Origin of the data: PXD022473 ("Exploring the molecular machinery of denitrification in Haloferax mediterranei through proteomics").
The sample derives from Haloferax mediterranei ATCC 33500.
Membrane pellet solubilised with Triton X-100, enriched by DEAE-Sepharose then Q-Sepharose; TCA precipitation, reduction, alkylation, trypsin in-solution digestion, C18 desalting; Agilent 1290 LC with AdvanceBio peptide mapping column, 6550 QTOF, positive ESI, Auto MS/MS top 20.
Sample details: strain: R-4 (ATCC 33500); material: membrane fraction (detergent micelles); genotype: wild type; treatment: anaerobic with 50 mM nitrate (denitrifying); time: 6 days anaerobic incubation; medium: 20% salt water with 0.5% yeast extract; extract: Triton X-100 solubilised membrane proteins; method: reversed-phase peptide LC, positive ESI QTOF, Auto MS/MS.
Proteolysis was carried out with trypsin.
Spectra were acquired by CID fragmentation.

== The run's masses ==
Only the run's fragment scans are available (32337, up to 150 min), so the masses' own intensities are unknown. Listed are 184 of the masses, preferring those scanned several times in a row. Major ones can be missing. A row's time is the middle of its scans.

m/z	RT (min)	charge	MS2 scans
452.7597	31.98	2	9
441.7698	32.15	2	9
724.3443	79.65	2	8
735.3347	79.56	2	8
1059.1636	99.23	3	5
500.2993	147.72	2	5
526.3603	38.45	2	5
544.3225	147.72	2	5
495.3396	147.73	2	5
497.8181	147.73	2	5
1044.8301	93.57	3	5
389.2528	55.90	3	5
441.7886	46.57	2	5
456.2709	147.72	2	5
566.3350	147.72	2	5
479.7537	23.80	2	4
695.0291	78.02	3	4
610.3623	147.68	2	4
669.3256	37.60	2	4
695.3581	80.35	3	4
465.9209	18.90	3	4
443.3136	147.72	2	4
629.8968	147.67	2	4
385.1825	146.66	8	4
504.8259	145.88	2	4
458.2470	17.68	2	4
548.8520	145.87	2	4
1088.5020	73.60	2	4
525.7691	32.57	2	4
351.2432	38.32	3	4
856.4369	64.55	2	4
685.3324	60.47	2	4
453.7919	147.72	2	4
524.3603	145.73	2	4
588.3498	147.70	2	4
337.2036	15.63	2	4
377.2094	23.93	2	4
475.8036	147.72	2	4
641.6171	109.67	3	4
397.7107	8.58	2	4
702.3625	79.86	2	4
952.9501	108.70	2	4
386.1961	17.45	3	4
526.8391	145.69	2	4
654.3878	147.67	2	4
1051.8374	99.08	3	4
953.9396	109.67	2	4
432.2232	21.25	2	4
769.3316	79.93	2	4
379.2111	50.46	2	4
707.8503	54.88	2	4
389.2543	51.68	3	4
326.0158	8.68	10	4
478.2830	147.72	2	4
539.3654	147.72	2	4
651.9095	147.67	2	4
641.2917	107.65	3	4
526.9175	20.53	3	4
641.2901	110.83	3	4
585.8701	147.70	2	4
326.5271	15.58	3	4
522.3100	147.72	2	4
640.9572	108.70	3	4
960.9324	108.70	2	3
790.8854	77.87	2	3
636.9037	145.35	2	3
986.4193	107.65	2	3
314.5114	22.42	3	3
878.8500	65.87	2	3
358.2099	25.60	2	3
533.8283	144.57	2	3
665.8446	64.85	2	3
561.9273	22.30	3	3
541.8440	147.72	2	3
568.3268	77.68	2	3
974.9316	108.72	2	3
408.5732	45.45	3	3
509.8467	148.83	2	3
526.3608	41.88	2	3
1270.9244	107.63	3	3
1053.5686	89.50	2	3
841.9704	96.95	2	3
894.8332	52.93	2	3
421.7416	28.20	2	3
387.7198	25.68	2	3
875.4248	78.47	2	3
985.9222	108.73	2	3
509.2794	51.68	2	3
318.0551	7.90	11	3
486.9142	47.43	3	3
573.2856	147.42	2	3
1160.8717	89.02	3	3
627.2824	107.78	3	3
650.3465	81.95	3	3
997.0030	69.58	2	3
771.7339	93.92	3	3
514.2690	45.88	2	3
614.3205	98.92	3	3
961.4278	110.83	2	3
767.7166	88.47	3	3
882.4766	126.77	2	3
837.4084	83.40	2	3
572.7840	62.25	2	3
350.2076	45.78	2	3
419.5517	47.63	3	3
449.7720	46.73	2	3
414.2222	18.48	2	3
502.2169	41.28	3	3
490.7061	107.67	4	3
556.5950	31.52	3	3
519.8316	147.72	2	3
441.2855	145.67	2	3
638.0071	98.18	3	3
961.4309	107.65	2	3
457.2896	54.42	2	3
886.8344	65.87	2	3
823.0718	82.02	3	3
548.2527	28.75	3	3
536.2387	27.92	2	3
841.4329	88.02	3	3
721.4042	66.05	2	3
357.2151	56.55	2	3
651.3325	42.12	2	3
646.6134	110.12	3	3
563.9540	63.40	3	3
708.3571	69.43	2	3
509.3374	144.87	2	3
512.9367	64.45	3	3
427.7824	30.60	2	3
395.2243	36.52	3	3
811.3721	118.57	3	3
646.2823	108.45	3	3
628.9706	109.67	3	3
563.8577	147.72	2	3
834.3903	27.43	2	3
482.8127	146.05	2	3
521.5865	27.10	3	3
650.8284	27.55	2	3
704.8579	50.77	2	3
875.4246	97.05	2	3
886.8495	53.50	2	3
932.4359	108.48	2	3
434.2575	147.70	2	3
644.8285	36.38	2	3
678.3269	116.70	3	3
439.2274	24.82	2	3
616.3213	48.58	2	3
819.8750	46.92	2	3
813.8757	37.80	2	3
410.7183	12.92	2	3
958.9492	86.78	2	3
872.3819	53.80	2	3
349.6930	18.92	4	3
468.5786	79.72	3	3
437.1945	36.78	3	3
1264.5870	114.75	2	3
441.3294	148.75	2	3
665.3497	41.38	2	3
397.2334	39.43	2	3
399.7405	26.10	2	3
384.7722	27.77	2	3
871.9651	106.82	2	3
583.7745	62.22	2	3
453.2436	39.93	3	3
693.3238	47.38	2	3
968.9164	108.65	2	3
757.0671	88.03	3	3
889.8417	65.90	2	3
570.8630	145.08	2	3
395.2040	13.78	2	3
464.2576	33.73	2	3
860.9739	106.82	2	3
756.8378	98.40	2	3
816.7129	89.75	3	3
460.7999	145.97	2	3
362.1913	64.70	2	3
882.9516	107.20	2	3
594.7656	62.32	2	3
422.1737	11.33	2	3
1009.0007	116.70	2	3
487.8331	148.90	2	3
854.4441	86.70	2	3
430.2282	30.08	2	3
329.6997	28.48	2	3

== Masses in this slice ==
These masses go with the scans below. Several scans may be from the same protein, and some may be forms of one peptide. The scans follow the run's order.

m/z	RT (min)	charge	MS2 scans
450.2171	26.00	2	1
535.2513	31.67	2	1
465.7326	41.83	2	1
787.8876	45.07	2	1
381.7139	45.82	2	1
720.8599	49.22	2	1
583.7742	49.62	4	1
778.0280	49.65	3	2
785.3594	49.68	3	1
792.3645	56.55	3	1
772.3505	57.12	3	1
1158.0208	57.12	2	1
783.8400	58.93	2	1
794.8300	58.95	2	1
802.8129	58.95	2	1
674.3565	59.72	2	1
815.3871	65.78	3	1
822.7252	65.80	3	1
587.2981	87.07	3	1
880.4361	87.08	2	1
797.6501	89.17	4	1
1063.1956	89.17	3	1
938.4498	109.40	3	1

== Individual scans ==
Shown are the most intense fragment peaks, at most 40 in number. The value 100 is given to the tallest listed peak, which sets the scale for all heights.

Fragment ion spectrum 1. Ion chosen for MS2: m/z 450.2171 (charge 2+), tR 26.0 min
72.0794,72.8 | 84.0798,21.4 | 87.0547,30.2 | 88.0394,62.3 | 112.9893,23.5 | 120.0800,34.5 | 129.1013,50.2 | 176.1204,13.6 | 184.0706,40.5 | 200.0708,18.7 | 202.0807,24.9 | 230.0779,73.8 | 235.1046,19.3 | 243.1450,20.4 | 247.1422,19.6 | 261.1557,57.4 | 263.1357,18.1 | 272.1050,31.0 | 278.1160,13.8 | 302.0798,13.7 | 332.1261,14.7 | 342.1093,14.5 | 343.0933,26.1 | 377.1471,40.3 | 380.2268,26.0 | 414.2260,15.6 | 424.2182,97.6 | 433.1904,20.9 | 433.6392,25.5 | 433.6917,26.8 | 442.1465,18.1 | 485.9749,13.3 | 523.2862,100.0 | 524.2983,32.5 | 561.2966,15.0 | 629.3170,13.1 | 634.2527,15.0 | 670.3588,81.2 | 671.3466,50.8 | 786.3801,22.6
Suggested sequence: NDFVYNK, probability 98%
Fragment matches: 72.0794 is V immonium, 84.0798 is K-NH3 immonium, 87.0547 is a1, 88.0394 is D immonium, 120.0800 is F immonium, 129.1013 is y1-H2O, 202.0807 is a2, 230.0779 is b2, 243.1450 is y2-H2O, 247.1422 is int(FV), 261.1557 is y2, 278.1160 is int(YN), 377.1471 is b3, 424.2182 is y3, 523.2862 is y4, 670.3588 is y5

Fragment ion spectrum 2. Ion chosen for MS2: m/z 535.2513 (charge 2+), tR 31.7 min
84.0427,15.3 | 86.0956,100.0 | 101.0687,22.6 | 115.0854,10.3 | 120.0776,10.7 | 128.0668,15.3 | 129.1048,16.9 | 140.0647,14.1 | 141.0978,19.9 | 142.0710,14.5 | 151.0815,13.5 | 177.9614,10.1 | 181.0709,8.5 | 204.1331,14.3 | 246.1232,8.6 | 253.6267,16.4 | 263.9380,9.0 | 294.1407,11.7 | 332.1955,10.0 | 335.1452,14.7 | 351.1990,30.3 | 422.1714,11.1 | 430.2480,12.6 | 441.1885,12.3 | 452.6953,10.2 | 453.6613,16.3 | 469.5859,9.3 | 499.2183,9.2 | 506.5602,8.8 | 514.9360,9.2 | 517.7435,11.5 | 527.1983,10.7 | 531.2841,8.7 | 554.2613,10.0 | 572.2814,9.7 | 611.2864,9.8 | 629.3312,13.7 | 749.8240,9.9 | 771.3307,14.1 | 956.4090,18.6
Suggested sequence: IGQC(+57.02)IYC(+57.02)R, probability 99%
Fragment matches: 84.0427 is Q-NH3 immonium, 86.0956 is L/I immonium, 101.0687 is Q immonium, 335.1452 is y2, 441.1885 is b4-H2O, 554.2613 is b5-H2O, 572.2814 is b5, 611.2864 is y4, 771.3307 is y5, 956.4090 is y7

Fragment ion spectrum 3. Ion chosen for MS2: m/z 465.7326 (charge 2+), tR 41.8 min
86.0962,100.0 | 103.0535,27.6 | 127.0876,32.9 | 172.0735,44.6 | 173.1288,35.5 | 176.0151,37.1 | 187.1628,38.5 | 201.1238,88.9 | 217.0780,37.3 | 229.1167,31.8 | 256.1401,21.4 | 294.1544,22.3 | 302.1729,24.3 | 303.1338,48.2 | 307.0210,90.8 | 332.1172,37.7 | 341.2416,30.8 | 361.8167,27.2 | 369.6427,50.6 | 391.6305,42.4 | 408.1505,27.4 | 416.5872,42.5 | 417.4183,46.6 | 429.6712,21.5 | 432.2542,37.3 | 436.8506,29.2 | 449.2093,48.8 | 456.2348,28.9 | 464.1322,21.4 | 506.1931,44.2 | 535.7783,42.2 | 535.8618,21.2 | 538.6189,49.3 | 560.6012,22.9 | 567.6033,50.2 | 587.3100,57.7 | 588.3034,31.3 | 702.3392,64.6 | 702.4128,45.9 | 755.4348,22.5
Suggested sequence: unassigned

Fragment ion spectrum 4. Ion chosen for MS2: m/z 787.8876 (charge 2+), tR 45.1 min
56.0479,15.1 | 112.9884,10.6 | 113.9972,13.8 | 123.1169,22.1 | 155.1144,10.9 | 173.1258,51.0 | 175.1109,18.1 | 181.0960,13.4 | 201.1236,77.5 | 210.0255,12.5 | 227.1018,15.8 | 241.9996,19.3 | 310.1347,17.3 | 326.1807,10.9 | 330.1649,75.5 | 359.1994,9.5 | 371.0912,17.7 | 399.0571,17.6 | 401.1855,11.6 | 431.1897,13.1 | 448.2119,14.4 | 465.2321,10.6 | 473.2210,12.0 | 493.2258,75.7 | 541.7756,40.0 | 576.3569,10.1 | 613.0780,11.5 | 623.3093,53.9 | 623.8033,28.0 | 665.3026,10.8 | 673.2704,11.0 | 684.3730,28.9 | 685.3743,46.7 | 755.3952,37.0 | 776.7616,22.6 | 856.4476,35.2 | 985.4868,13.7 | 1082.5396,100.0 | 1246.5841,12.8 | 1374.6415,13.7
Suggested sequence: TVEYPETAPEVSPR, probability 99%
Fragment matches: 173.1258 is a2, 201.1236 is b2, 227.1018 is int(PE), 330.1649 is b3, 359.1994 is y3, 465.2321 is a4, 493.2258 is b4, 541.7756 is y10^2, 623.3093 is y11^2, 684.3730 is y6, 755.3952 is y7, 856.4476 is y8, 985.4868 is y9, 1082.5396 is y10, 1374.6415 is y12

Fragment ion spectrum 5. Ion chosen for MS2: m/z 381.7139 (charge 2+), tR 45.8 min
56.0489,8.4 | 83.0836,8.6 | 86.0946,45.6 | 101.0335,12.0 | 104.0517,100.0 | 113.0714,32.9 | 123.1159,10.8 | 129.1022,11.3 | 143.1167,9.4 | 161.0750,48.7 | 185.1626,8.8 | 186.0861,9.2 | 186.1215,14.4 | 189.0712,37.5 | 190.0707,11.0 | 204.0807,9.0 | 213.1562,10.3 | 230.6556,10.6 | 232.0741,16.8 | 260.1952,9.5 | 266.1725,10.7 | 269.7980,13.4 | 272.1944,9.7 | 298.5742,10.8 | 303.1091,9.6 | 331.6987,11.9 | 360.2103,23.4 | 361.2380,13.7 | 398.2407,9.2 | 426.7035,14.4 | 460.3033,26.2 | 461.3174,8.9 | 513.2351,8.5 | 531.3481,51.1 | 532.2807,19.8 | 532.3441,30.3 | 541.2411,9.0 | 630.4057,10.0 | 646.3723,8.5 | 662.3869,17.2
Suggested sequence: (+43.01)-GMAVTLK, probability 85% / something else, probability 15%
Fragment matches: 86.0946 is L/I immonium, 101.0335 is b1, 104.0517 is M immonium, 129.1022 is y1-H2O, 204.0807 is a2, 230.6556 is y4^2, 232.0741 is b2, 260.1952 is y2, 266.1725 is y5^2, 303.1091 is b3, 331.6987 is y6^2, 361.2380 is y3, 460.3033 is y4, 531.3481 is y5, 662.3869 is y6

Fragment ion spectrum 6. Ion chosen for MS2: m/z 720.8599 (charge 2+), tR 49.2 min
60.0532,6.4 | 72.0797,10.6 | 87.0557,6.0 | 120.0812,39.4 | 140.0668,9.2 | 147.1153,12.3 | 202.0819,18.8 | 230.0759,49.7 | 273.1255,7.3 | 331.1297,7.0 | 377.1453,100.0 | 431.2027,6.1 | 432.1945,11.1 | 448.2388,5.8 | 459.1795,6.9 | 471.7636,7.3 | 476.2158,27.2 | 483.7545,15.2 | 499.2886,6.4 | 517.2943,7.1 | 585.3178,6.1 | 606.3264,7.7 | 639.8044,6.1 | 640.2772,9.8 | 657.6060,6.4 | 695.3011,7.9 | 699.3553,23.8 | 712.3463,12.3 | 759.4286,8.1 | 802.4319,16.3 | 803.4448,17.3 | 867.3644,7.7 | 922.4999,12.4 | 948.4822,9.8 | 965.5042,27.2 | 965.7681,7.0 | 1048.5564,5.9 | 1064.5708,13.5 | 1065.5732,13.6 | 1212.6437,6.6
Relative to scan 1, the neutral mass is about 541.29 Da heavier. The peaks in common include that scan's b2 and b3. Moved by the same mass: that scan's y2 to 802.4319 (y6 here), y3 to 965.5042 (y7 here), y4 to 1064.5708 (y8 here).
Suggested sequence: NDFVYNK(+43.01)EQLK, probability 85% / something else, probability 15%
Fragment matches: 72.0797 is V immonium, 87.0557 is a1, 120.0812 is F immonium, 147.1153 is y1, 202.0819 is a2, 230.0759 is b2, 377.1453 is b3, 459.1795 is b4-NH3, 476.2158 is b4, 499.2886 is y4-H2O, 517.2943 is y4, 606.3264 is y9^2, 712.3463 is parent-NH3^2, 802.4319 is y6, 948.4822 is y7-NH3, 965.5042 is y7, 1064.5708 is y8, 1065.5732 is y8 iso1

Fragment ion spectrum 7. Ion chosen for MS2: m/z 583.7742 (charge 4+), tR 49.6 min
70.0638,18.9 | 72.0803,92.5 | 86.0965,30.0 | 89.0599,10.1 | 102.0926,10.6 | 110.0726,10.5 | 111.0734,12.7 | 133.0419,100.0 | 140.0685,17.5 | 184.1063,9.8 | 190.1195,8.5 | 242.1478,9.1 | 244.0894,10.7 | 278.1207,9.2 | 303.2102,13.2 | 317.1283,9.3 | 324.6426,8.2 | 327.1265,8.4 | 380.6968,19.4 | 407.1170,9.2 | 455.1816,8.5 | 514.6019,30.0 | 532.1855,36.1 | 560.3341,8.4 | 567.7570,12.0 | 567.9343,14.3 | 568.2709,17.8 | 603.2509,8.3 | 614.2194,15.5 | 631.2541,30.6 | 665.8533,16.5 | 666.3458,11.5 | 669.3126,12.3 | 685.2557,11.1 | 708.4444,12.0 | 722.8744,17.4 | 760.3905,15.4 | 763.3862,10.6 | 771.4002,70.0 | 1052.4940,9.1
Suggested sequence: QC(+57.02)ENVC(+57.02)PNDTIQIVQDDKR, probability 90%
Fragment matches: 70.0638 is P immonium, 72.0803 is V immonium, 86.0965 is L/I immonium, 133.0419 is C(cam) immonium, 242.1478 is int(IQ), 303.2102 is y2, 380.6968 is y6^2, 514.6019 is y13^3, 532.1855 is b4, 614.2194 is b5-NH3, 631.2541 is b5, 665.8533 is y11^2, 722.8744 is y12^2, 760.3905 is y6, 771.4002 is y13^2

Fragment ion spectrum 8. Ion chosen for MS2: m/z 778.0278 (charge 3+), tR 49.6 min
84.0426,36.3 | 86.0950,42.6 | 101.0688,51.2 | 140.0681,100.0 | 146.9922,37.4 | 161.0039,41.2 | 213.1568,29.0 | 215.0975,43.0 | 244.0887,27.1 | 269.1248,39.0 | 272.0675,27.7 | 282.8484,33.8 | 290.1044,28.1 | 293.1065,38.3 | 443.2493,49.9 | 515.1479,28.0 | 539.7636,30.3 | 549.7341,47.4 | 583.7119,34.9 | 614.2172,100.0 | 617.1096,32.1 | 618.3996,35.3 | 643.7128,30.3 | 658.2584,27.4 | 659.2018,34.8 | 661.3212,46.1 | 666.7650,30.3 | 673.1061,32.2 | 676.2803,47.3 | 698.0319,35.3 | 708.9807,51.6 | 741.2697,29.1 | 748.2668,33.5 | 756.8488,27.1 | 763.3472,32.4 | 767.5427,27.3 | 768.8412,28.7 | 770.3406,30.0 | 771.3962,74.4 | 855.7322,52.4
Suggested sequence: QC(+57.02)ENVC(+57.02)PNDTIQIVQDDKR, probability 60% / something else, probability 40%
Fragment matches: 86.0950 is L/I immonium, 272.0675 is b2-NH3, 515.1479 is b4-NH3, 614.2172 is b5-NH3, 661.3212 is y5, 771.3962 is y13^2

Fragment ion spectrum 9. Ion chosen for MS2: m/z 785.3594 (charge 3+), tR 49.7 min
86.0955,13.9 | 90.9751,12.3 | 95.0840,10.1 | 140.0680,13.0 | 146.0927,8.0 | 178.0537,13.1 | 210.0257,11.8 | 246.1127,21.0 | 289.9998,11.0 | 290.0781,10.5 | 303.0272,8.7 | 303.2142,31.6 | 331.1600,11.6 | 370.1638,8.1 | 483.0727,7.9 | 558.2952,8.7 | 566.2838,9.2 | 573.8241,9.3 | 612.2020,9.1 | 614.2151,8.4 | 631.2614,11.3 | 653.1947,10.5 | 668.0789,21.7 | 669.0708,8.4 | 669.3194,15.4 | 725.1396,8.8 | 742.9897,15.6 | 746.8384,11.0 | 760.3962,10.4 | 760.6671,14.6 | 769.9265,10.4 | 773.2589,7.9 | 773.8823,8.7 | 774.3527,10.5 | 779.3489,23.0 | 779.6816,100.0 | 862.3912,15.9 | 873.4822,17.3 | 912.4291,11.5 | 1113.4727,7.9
Suggested sequence: QC(+57.02)ENVC(+57.02)PNDTIQIVQDDKR + a sodium ion in place of a proton (+21.982 Da) (site open), probability 40% / something else, probability 60%
Fragment matches: 86.0955 is L/I immonium, 303.2142 is y2, 760.3962 is y6, 773.8823 is y13-NH3^2, 779.3489 is parent-H2O^3, 779.6816 is parent-NH3^3, 873.4822 is y7

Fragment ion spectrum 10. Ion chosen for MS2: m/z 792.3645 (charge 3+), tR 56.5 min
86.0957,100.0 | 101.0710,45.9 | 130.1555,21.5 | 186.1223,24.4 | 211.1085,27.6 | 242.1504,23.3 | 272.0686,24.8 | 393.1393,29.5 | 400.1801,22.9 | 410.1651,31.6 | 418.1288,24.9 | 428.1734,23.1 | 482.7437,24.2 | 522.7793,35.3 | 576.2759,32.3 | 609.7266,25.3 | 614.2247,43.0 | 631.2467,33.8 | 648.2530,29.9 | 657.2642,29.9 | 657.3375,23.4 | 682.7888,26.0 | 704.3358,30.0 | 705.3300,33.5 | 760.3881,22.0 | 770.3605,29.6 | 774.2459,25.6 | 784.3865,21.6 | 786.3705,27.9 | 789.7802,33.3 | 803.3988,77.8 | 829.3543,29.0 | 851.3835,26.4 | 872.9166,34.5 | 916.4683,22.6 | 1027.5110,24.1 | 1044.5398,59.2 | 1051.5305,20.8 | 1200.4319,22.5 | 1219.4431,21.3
Suggested sequence: QC(+57.02)ENVC(+57.02)PNDTIQIVQDDK(+43.01)R, probability 40% / something else, probability 60%
Fragment matches: 86.0957 is L/I immonium, 101.0710 is a1, 242.1504 is int(IQ), 272.0686 is b2-NH3, 428.1734 is int(PNDT), 522.7793 is y8^2, 576.2759 is y4, 614.2247 is b5-NH3, 631.2467 is b5, 704.3358 is y5, 774.2459 is b6-NH3, 784.3865 is y13-NH3^2, 786.3705 is parent-H2O^3, 803.3988 is y6, 872.9166 is y14^2, 916.4683 is y7, 1027.5110 is y8-NH3, 1044.5398 is y8, 1200.4319 is b10-H2O

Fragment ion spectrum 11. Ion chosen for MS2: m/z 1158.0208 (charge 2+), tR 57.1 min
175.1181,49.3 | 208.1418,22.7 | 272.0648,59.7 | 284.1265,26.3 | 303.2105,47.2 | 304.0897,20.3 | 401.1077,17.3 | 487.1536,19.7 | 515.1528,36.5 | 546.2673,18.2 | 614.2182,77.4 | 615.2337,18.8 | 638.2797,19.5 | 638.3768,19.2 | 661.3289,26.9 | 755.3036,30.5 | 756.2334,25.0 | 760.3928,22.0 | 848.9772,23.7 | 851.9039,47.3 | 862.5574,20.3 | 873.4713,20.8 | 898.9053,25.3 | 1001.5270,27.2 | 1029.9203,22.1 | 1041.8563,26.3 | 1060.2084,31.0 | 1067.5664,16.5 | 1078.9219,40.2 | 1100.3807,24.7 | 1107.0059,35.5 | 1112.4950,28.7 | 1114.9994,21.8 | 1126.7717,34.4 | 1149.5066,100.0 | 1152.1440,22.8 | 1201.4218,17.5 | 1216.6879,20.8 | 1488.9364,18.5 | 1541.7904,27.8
Against scan 7, the neutral mass is about 17.04 Da lighter. Recurring here: scan 7's y2 and y6. Shifted by that mass: scan 7's b4 to 515.1528, b5 to 614.2182.
Suggested sequence: (-17.03)-QC(+57.02)ENVC(+57.02)PNDTIQIVQDDKR, probability 99%
Fragment matches: 175.1181 is y1, 272.0648 is b2, 303.2105 is y2, 401.1077 is b3, 515.1528 is b4, 614.2182 is b5, 661.3289 is y5, 756.2334 is b6-H2O, 760.3928 is y6, 873.4713 is y7, 1001.5270 is y8, 1100.3807 is b9, 1149.5066 is parent-NH3^2, 1201.4218 is b10, 1541.7904 is y13

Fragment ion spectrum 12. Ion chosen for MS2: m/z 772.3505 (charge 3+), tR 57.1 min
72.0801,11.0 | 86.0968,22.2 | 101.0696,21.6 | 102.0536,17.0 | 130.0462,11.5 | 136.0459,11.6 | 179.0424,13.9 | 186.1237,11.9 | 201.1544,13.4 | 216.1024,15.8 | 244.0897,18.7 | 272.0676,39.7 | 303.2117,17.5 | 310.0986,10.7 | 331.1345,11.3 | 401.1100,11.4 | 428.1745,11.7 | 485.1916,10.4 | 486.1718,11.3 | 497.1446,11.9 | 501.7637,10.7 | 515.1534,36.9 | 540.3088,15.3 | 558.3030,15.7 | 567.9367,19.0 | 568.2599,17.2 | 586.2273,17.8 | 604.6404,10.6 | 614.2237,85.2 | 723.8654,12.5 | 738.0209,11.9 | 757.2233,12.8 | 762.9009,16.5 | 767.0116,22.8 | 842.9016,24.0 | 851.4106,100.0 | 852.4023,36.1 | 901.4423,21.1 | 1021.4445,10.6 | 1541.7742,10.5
Same neutral mass as scan 11, in a different charge state and at about the same time. The peaks in common include that scan's b2, b3, b4, b5, y2 and y13.
Suggested sequence: (-17.03)-QC(+57.02)ENVC(+57.02)PNDTIQIVQDDKR, probability 90%
Fragment matches: 72.0801 is V immonium, 86.0968 is L/I immonium, 101.0696 is Q immonium, 102.0536 is E immonium, 244.0897 is int(EN), 272.0676 is b2, 303.2117 is y2, 401.1100 is b3, 428.1745 is int(PNDT), 497.1446 is b4-H2O, 515.1534 is b4, 586.2273 is a5, 614.2237 is b5, 757.2233 is b6-NH3, 842.9016 is y14-NH3^2, 851.4106 is y14^2, 1541.7742 is y13

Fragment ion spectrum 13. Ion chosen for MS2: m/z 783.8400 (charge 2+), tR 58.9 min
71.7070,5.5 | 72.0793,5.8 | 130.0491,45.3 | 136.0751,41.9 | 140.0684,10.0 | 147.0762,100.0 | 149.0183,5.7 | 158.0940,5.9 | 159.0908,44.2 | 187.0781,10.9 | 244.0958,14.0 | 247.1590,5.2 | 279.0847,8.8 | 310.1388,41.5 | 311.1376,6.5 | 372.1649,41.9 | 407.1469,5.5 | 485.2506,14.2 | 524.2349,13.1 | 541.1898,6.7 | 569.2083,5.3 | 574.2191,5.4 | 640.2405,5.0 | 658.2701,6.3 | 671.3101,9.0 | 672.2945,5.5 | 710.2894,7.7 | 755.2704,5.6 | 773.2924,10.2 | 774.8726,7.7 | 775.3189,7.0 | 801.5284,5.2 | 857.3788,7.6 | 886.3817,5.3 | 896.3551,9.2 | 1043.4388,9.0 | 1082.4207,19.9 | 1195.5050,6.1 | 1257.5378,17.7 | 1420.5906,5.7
Suggested sequence: NAWIGEGEGEVDYQ, probability 99%
Fragment matches: 72.0793 is V immonium, 130.0491 is y1-NH3, 136.0751 is Y immonium, 147.0762 is y1, 158.0940 is a2, 159.0908 is W immonium, 310.1388 is y2, 372.1649 is b3, 485.2506 is b4, 524.2349 is y4, 671.3101 is b6, 710.2894 is y6, 775.3189 is parent-NH3^2, 857.3788 is b8, 896.3551 is y8, 1043.4388 is b10, 1082.4207 is y10, 1195.5050 is y11, 1257.5378 is b12, 1420.5906 is b13

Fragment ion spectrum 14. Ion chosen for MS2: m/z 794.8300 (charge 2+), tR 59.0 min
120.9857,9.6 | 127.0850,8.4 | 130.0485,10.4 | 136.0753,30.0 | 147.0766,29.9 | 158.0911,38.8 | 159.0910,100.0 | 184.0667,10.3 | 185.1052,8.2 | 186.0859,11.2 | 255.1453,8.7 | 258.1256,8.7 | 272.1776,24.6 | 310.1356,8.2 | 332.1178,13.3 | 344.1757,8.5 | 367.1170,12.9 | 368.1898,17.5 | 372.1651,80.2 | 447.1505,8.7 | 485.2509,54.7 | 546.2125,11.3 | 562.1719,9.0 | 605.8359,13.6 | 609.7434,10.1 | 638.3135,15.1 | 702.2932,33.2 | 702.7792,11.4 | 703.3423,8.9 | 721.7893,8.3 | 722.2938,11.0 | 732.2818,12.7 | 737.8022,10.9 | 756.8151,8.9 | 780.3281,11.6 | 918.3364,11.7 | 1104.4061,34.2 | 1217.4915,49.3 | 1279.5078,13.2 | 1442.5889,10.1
Compared with scan 13, the neutral mass is about 21.98 Da heavier. Recurring here: scan 13's b3, b4, y1 and y2. Moved by the same mass: scan 13's b12 to 1279.5078, b13 to 1442.5889, y4 to 546.2125, y6 to 732.2818, y8 to 918.3364.
Suggested sequence: NAWIGEGEGEVDYQ and a sodium ion in place of a proton (+21.982 Da), position not fixed by the fragments, probability 90%
Fragment matches: 130.0485 is y1-NH3, 136.0753 is Y immonium, 147.0766 is y1, 158.0911 is a2, 159.0910 is W immonium, 186.0859 is b2, 310.1356 is y2, 344.1757 is a3, 372.1651 is b3, 447.1505 is y3, 485.2509 is b4, 546.2125 is y4, 732.2818 is y6, 918.3364 is y8, 1104.4061 is y10, 1217.4915 is y11, 1279.5078 is b12, 1442.5889 is b13

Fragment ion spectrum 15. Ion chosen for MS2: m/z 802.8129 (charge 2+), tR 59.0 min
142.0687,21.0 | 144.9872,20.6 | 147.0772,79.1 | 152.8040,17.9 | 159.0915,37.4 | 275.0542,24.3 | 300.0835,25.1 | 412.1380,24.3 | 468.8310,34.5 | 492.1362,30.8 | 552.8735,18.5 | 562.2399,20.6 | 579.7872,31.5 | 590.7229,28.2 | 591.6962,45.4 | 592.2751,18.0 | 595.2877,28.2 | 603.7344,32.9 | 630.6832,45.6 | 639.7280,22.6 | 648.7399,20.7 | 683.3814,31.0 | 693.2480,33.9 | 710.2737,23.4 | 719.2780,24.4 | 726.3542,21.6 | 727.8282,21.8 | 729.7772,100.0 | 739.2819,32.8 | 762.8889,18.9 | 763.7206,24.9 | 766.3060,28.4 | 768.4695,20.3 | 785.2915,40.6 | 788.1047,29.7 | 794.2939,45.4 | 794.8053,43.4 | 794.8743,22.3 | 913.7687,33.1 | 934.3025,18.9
Suggested sequence: NAWIGEGEGEVDYQ plus a calcium ion in place of two protons (+37.947 Da), site not determined, probability 40% / something else, probability 60%
Fragment matches: 147.0772 is y1, 159.0915 is W immonium, 794.2939 is parent-NH3^2, 934.3025 is y8

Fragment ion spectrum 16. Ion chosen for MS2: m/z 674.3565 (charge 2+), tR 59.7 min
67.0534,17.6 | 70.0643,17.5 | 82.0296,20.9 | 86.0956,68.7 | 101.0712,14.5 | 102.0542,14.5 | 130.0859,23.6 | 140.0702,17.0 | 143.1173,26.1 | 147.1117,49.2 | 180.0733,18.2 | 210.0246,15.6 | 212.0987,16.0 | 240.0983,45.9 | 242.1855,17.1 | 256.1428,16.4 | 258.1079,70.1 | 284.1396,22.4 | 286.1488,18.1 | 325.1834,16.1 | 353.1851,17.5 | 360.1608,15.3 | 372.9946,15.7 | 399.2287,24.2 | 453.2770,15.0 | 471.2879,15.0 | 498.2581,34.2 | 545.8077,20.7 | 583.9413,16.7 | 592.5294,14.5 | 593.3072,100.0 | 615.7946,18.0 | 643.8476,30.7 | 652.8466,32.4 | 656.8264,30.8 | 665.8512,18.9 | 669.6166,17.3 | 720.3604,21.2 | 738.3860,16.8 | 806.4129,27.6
Suggested sequence: EQLK(+43.01)NVPWYK, probability 40% / something else, probability 60%
Fragment matches: 70.0643 is P immonium, 86.0956 is L/I immonium, 101.0712 is Q immonium, 102.0542 is a1, 130.0859 is y1-NH3, 147.1117 is y1, 240.0983 is b2-H2O, 256.1428 is int(PW-CO), 258.1079 is b2, 284.1396 is int(PW), 286.1488 is int(K(+43.01)N), 353.1851 is b3-H2O, 545.8077 is y8^2, 593.3072 is y4, 665.8512 is parent-NH3^2, 738.3860 is b6-NH3, 806.4129 is y6

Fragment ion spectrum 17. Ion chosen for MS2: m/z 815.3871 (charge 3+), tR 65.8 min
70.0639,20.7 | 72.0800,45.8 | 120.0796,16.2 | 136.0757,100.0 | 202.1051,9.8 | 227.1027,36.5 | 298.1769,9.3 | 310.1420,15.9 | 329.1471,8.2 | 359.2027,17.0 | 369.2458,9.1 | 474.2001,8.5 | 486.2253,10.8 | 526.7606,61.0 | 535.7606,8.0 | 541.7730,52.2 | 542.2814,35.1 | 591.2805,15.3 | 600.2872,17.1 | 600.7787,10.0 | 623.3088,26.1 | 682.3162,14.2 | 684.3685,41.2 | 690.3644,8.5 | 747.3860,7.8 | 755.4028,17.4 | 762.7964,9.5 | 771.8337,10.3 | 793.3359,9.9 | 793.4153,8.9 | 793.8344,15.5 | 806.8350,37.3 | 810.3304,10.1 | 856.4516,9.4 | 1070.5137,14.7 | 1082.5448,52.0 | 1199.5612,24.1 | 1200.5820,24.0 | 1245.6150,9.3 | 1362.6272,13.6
Relative to scan 4, this peptide measures about 869.38 Da heavier. The peaks in common include that scan's y3, y6, y7, y8, y10, y10^2 and y11^2. Moved by the same mass: that scan's b2 to 1070.5137 (b10 here), b3 to 1199.5612 (b11 here), b4 to 1362.6272 (b12 here).
Suggested sequence: HALDGQTFTVEYPETAPEVSPR, probability 90%
Fragment matches: 70.0639 is P immonium, 72.0800 is V immonium, 120.0796 is F immonium, 136.0757 is Y immonium, 227.1027 is int(PE), 359.2027 is y3, 486.2253 is b9^2, 526.7606 is b10-H2O^2, 535.7606 is b10^2, 541.7730 is y10^2, 591.2805 is b11-H2O^2, 600.2872 is b11^2, 623.3088 is y11^2, 684.3685 is y6, 755.4028 is y7, 856.4516 is y8, 1070.5137 is b10, 1082.5448 is y10, 1199.5612 is b11, 1245.6150 is y11, 1362.6272 is b12

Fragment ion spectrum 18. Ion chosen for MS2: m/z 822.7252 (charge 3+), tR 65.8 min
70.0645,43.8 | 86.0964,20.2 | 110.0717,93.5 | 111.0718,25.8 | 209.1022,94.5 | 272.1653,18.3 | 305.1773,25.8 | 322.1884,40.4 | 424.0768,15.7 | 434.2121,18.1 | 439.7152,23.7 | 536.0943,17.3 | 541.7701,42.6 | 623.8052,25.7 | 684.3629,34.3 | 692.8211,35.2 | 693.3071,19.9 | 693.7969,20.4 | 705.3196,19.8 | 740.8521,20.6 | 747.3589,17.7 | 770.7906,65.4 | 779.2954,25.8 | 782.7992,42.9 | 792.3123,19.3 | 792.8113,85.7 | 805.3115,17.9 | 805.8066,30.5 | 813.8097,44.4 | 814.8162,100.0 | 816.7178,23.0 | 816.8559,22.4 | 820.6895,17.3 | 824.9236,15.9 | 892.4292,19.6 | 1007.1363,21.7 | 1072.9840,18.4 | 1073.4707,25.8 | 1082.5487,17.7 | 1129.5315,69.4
Suggested sequence: unknown

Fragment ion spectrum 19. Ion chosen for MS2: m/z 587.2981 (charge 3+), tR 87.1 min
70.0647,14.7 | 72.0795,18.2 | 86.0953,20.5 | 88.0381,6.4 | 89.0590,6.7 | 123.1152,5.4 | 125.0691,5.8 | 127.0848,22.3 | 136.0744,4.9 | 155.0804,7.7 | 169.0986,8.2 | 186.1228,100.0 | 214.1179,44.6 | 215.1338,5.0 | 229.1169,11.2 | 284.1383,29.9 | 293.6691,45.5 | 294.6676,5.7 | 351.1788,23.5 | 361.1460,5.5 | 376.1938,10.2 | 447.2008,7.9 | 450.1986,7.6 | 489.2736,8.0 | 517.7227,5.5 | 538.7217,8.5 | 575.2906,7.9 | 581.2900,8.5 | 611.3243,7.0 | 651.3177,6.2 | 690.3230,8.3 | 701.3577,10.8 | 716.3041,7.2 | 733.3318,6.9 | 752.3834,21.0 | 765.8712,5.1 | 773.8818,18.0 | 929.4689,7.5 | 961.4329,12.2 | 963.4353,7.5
Suggested sequence: NVPWYK(+43.01)DIDPLNSR, probability 35% / something else, probability 65%
Fragment matches: 70.0647 is P immonium, 72.0795 is V immonium, 86.0953 is L/I immonium, 88.0381 is D immonium, 136.0744 is Y immonium, 186.1228 is a2, 214.1179 is b2, 229.1169 is int(DI), 284.1383 is int(PW), 293.6691 is y5^2, 351.1788 is y6^2, 376.1938 is y3, 447.2008 is int(PWY), 450.1986 is int(YK(+43.01)D), 489.2736 is y4, 581.2900 is parent-H2O^3, 701.3577 is y6, 733.3318 is int(PWYK(+43.01)D), 773.8818 is y12^2, 929.4689 is y8

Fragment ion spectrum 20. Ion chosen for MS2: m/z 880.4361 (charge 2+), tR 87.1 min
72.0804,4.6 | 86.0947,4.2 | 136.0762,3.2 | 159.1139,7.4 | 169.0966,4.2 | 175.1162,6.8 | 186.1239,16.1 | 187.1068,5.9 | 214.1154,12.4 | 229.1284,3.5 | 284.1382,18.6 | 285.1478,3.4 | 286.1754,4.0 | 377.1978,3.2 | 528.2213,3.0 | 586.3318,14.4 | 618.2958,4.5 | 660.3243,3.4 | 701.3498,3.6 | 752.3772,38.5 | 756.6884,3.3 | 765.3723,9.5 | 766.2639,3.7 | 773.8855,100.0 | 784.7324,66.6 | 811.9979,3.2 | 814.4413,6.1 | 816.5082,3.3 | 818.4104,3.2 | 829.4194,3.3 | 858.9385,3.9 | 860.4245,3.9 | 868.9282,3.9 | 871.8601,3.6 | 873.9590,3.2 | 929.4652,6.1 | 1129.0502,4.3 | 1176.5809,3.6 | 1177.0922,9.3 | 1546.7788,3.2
Suggested sequence: NVPWYK(+43.01)DIDPLNSR, probability 90%
Fragment matches: 72.0804 is V immonium, 86.0947 is L/I immonium, 136.0762 is Y immonium, 175.1162 is y1, 186.1239 is a2, 214.1154 is b2, 284.1382 is int(PW), 586.3318 is y5, 660.3243 is b5, 701.3498 is y6, 765.3723 is y12-NH3^2, 773.8855 is y12^2, 814.4413 is y7, 929.4652 is y8, 1546.7788 is y12

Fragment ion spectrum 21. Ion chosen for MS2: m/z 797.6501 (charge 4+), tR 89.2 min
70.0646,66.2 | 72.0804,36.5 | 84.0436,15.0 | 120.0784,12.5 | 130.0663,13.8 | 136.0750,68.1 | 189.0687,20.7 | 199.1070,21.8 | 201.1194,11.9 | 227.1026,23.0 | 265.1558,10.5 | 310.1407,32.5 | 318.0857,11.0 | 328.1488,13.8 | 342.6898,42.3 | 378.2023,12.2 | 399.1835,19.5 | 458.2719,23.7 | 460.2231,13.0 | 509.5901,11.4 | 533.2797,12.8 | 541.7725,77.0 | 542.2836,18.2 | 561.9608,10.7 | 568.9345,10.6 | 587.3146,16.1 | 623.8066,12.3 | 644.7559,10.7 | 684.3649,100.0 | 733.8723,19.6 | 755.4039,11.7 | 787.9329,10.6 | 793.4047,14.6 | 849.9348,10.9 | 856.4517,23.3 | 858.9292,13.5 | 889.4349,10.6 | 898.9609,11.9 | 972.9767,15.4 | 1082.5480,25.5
Suggested sequence: GMAVTLK(+43.01)HALDGQTFTVEYPETAPEVSPR, probability 35% / something else, probability 65%
Fragment matches: 70.0646 is P immonium, 72.0804 is V immonium, 84.0436 is E-H2O immonium, 120.0784 is F immonium, 136.0750 is Y immonium, 189.0687 is b2, 199.1070 is int(PE-CO), 227.1026 is int(PE), 310.1407 is int(PET-H2O), 328.1488 is int(PET), 342.6898 is y6^2, 378.2023 is y7^2, 458.2719 is y4, 460.2231 is b5, 541.7725 is y10^2, 587.3146 is y5, 684.3649 is y6, 733.8723 is b14^2, 755.4039 is y7, 856.4517 is y8, 898.9609 is b17-NH3^2, 1082.5480 is y10

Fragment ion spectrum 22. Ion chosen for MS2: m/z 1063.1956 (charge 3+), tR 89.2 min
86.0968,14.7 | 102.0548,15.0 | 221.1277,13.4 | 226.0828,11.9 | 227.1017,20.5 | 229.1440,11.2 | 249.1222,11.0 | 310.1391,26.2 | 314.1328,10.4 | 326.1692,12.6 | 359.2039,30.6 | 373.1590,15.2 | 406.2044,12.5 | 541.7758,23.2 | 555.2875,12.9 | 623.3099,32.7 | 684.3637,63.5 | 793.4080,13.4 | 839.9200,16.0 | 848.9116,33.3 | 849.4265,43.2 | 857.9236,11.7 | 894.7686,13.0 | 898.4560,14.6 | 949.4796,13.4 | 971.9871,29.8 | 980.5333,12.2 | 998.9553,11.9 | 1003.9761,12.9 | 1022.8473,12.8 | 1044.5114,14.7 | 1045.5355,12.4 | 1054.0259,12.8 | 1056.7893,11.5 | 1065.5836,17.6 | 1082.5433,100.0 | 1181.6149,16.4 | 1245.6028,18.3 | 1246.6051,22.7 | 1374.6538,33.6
Suggested sequence: not identified

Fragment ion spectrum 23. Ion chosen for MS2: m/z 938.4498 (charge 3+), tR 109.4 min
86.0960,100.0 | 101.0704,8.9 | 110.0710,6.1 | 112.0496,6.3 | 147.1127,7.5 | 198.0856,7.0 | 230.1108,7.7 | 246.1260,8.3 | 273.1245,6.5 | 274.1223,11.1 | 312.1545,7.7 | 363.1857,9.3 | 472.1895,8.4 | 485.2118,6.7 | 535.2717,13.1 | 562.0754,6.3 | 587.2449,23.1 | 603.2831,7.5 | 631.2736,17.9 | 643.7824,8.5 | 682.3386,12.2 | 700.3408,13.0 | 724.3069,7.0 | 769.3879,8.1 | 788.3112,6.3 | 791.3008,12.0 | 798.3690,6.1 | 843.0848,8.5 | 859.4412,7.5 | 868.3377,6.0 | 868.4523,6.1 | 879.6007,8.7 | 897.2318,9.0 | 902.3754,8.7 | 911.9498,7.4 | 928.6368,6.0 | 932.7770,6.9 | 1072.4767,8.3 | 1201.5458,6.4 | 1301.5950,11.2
Suggested sequence: LC(+57.02)EEVC(+57.02)PVDAILLTQNFEFTADTK, probability 90%
Fragment matches: 86.0960 is L/I immonium, 101.0704 is Q immonium, 147.1127 is y1, 230.1108 is int(TQ), 246.1260 is a2, 274.1223 is b2, 312.1545 is int(PVD), 363.1857 is y3, 535.2717 is y5, 603.2831 is a5, 631.2736 is b5, 682.3386 is y6, 791.3008 is b6, 932.7770 is parent-NH3^3, 1072.4767 is y9, 1301.5950 is y11

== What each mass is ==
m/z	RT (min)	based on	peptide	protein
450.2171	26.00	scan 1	NDFVYNK	nuoI
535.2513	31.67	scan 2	IGQC(+57.02)IYC(+57.02)R	nuoI
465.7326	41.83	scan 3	no label	-
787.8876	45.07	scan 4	TVEYPETAPEVSPR	nuoI
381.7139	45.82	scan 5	(+43.01)-GMAVTLK	nuoI
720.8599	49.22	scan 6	NDFVYNK(+43.01)EQLK	nuoI
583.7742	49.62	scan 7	QC(+57.02)ENVC(+57.02)PNDTIQIVQDDKR	nuoI
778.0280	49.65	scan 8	QC(+57.02)ENVC(+57.02)PNDTIQIVQDDKR (uncertain)	nuoI, if the peptide is right
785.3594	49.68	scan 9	QC(+57.02)ENVC(+57.02)PNDTIQIVQDDKR with a sodium ion in place of a proton (+21.982 Da) (unlocalised) (only a guess)	nuoI, if the peptide is right
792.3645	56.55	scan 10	QC(+57.02)ENVC(+57.02)PNDTIQIVQDDK(+43.01)R (only a guess)	nuoI, if the peptide is right
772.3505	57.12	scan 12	(-17.03)-QC(+57.02)ENVC(+57.02)PNDTIQIVQDDKR	nuoI
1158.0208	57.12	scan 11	(-17.03)-QC(+57.02)ENVC(+57.02)PNDTIQIVQDDKR	nuoI
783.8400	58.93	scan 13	NAWIGEGEGEVDYQ	nuoI
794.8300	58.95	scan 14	NAWIGEGEGEVDYQ with a sodium ion in place of a proton (+21.982 Da); the site is not settled	nuoI
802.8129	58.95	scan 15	NAWIGEGEGEVDYQ + a calcium ion in place of two protons (+37.947 Da) (site open) (only a guess)	nuoI, if the peptide is right
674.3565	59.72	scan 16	EQLK(+43.01)NVPWYK (only a guess)	nuoI, if the peptide is right
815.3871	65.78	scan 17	HALDGQTFTVEYPETAPEVSPR	nuoI
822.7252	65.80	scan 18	no label	-
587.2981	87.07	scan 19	NVPWYK(+43.01)DIDPLNSR (only a guess)	nuoI, if the peptide is right
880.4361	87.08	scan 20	NVPWYK(+43.01)DIDPLNSR	nuoI
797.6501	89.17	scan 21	GMAVTLK(+43.01)HALDGQTFTVEYPETAPEVSPR (only a guess)	nuoI, if the peptide is right
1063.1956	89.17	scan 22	no label	-
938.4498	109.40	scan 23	LC(+57.02)EEVC(+57.02)PVDAILLTQNFEFTADTK	nuoI

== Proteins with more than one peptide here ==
- Scans 1, 2, 4, 5, 6, 7, 11, 12, 13, 14, 17, 20 and 23: 10 peptides of (4Fe-4S)-binding protein (nuoI, I3R388). These scans cover residues 7-35, 52-70, 79-135 and 140-153 of its 153 residues. Scans 8, 9, 10, 15, 16, 19 and 21 may belong here too.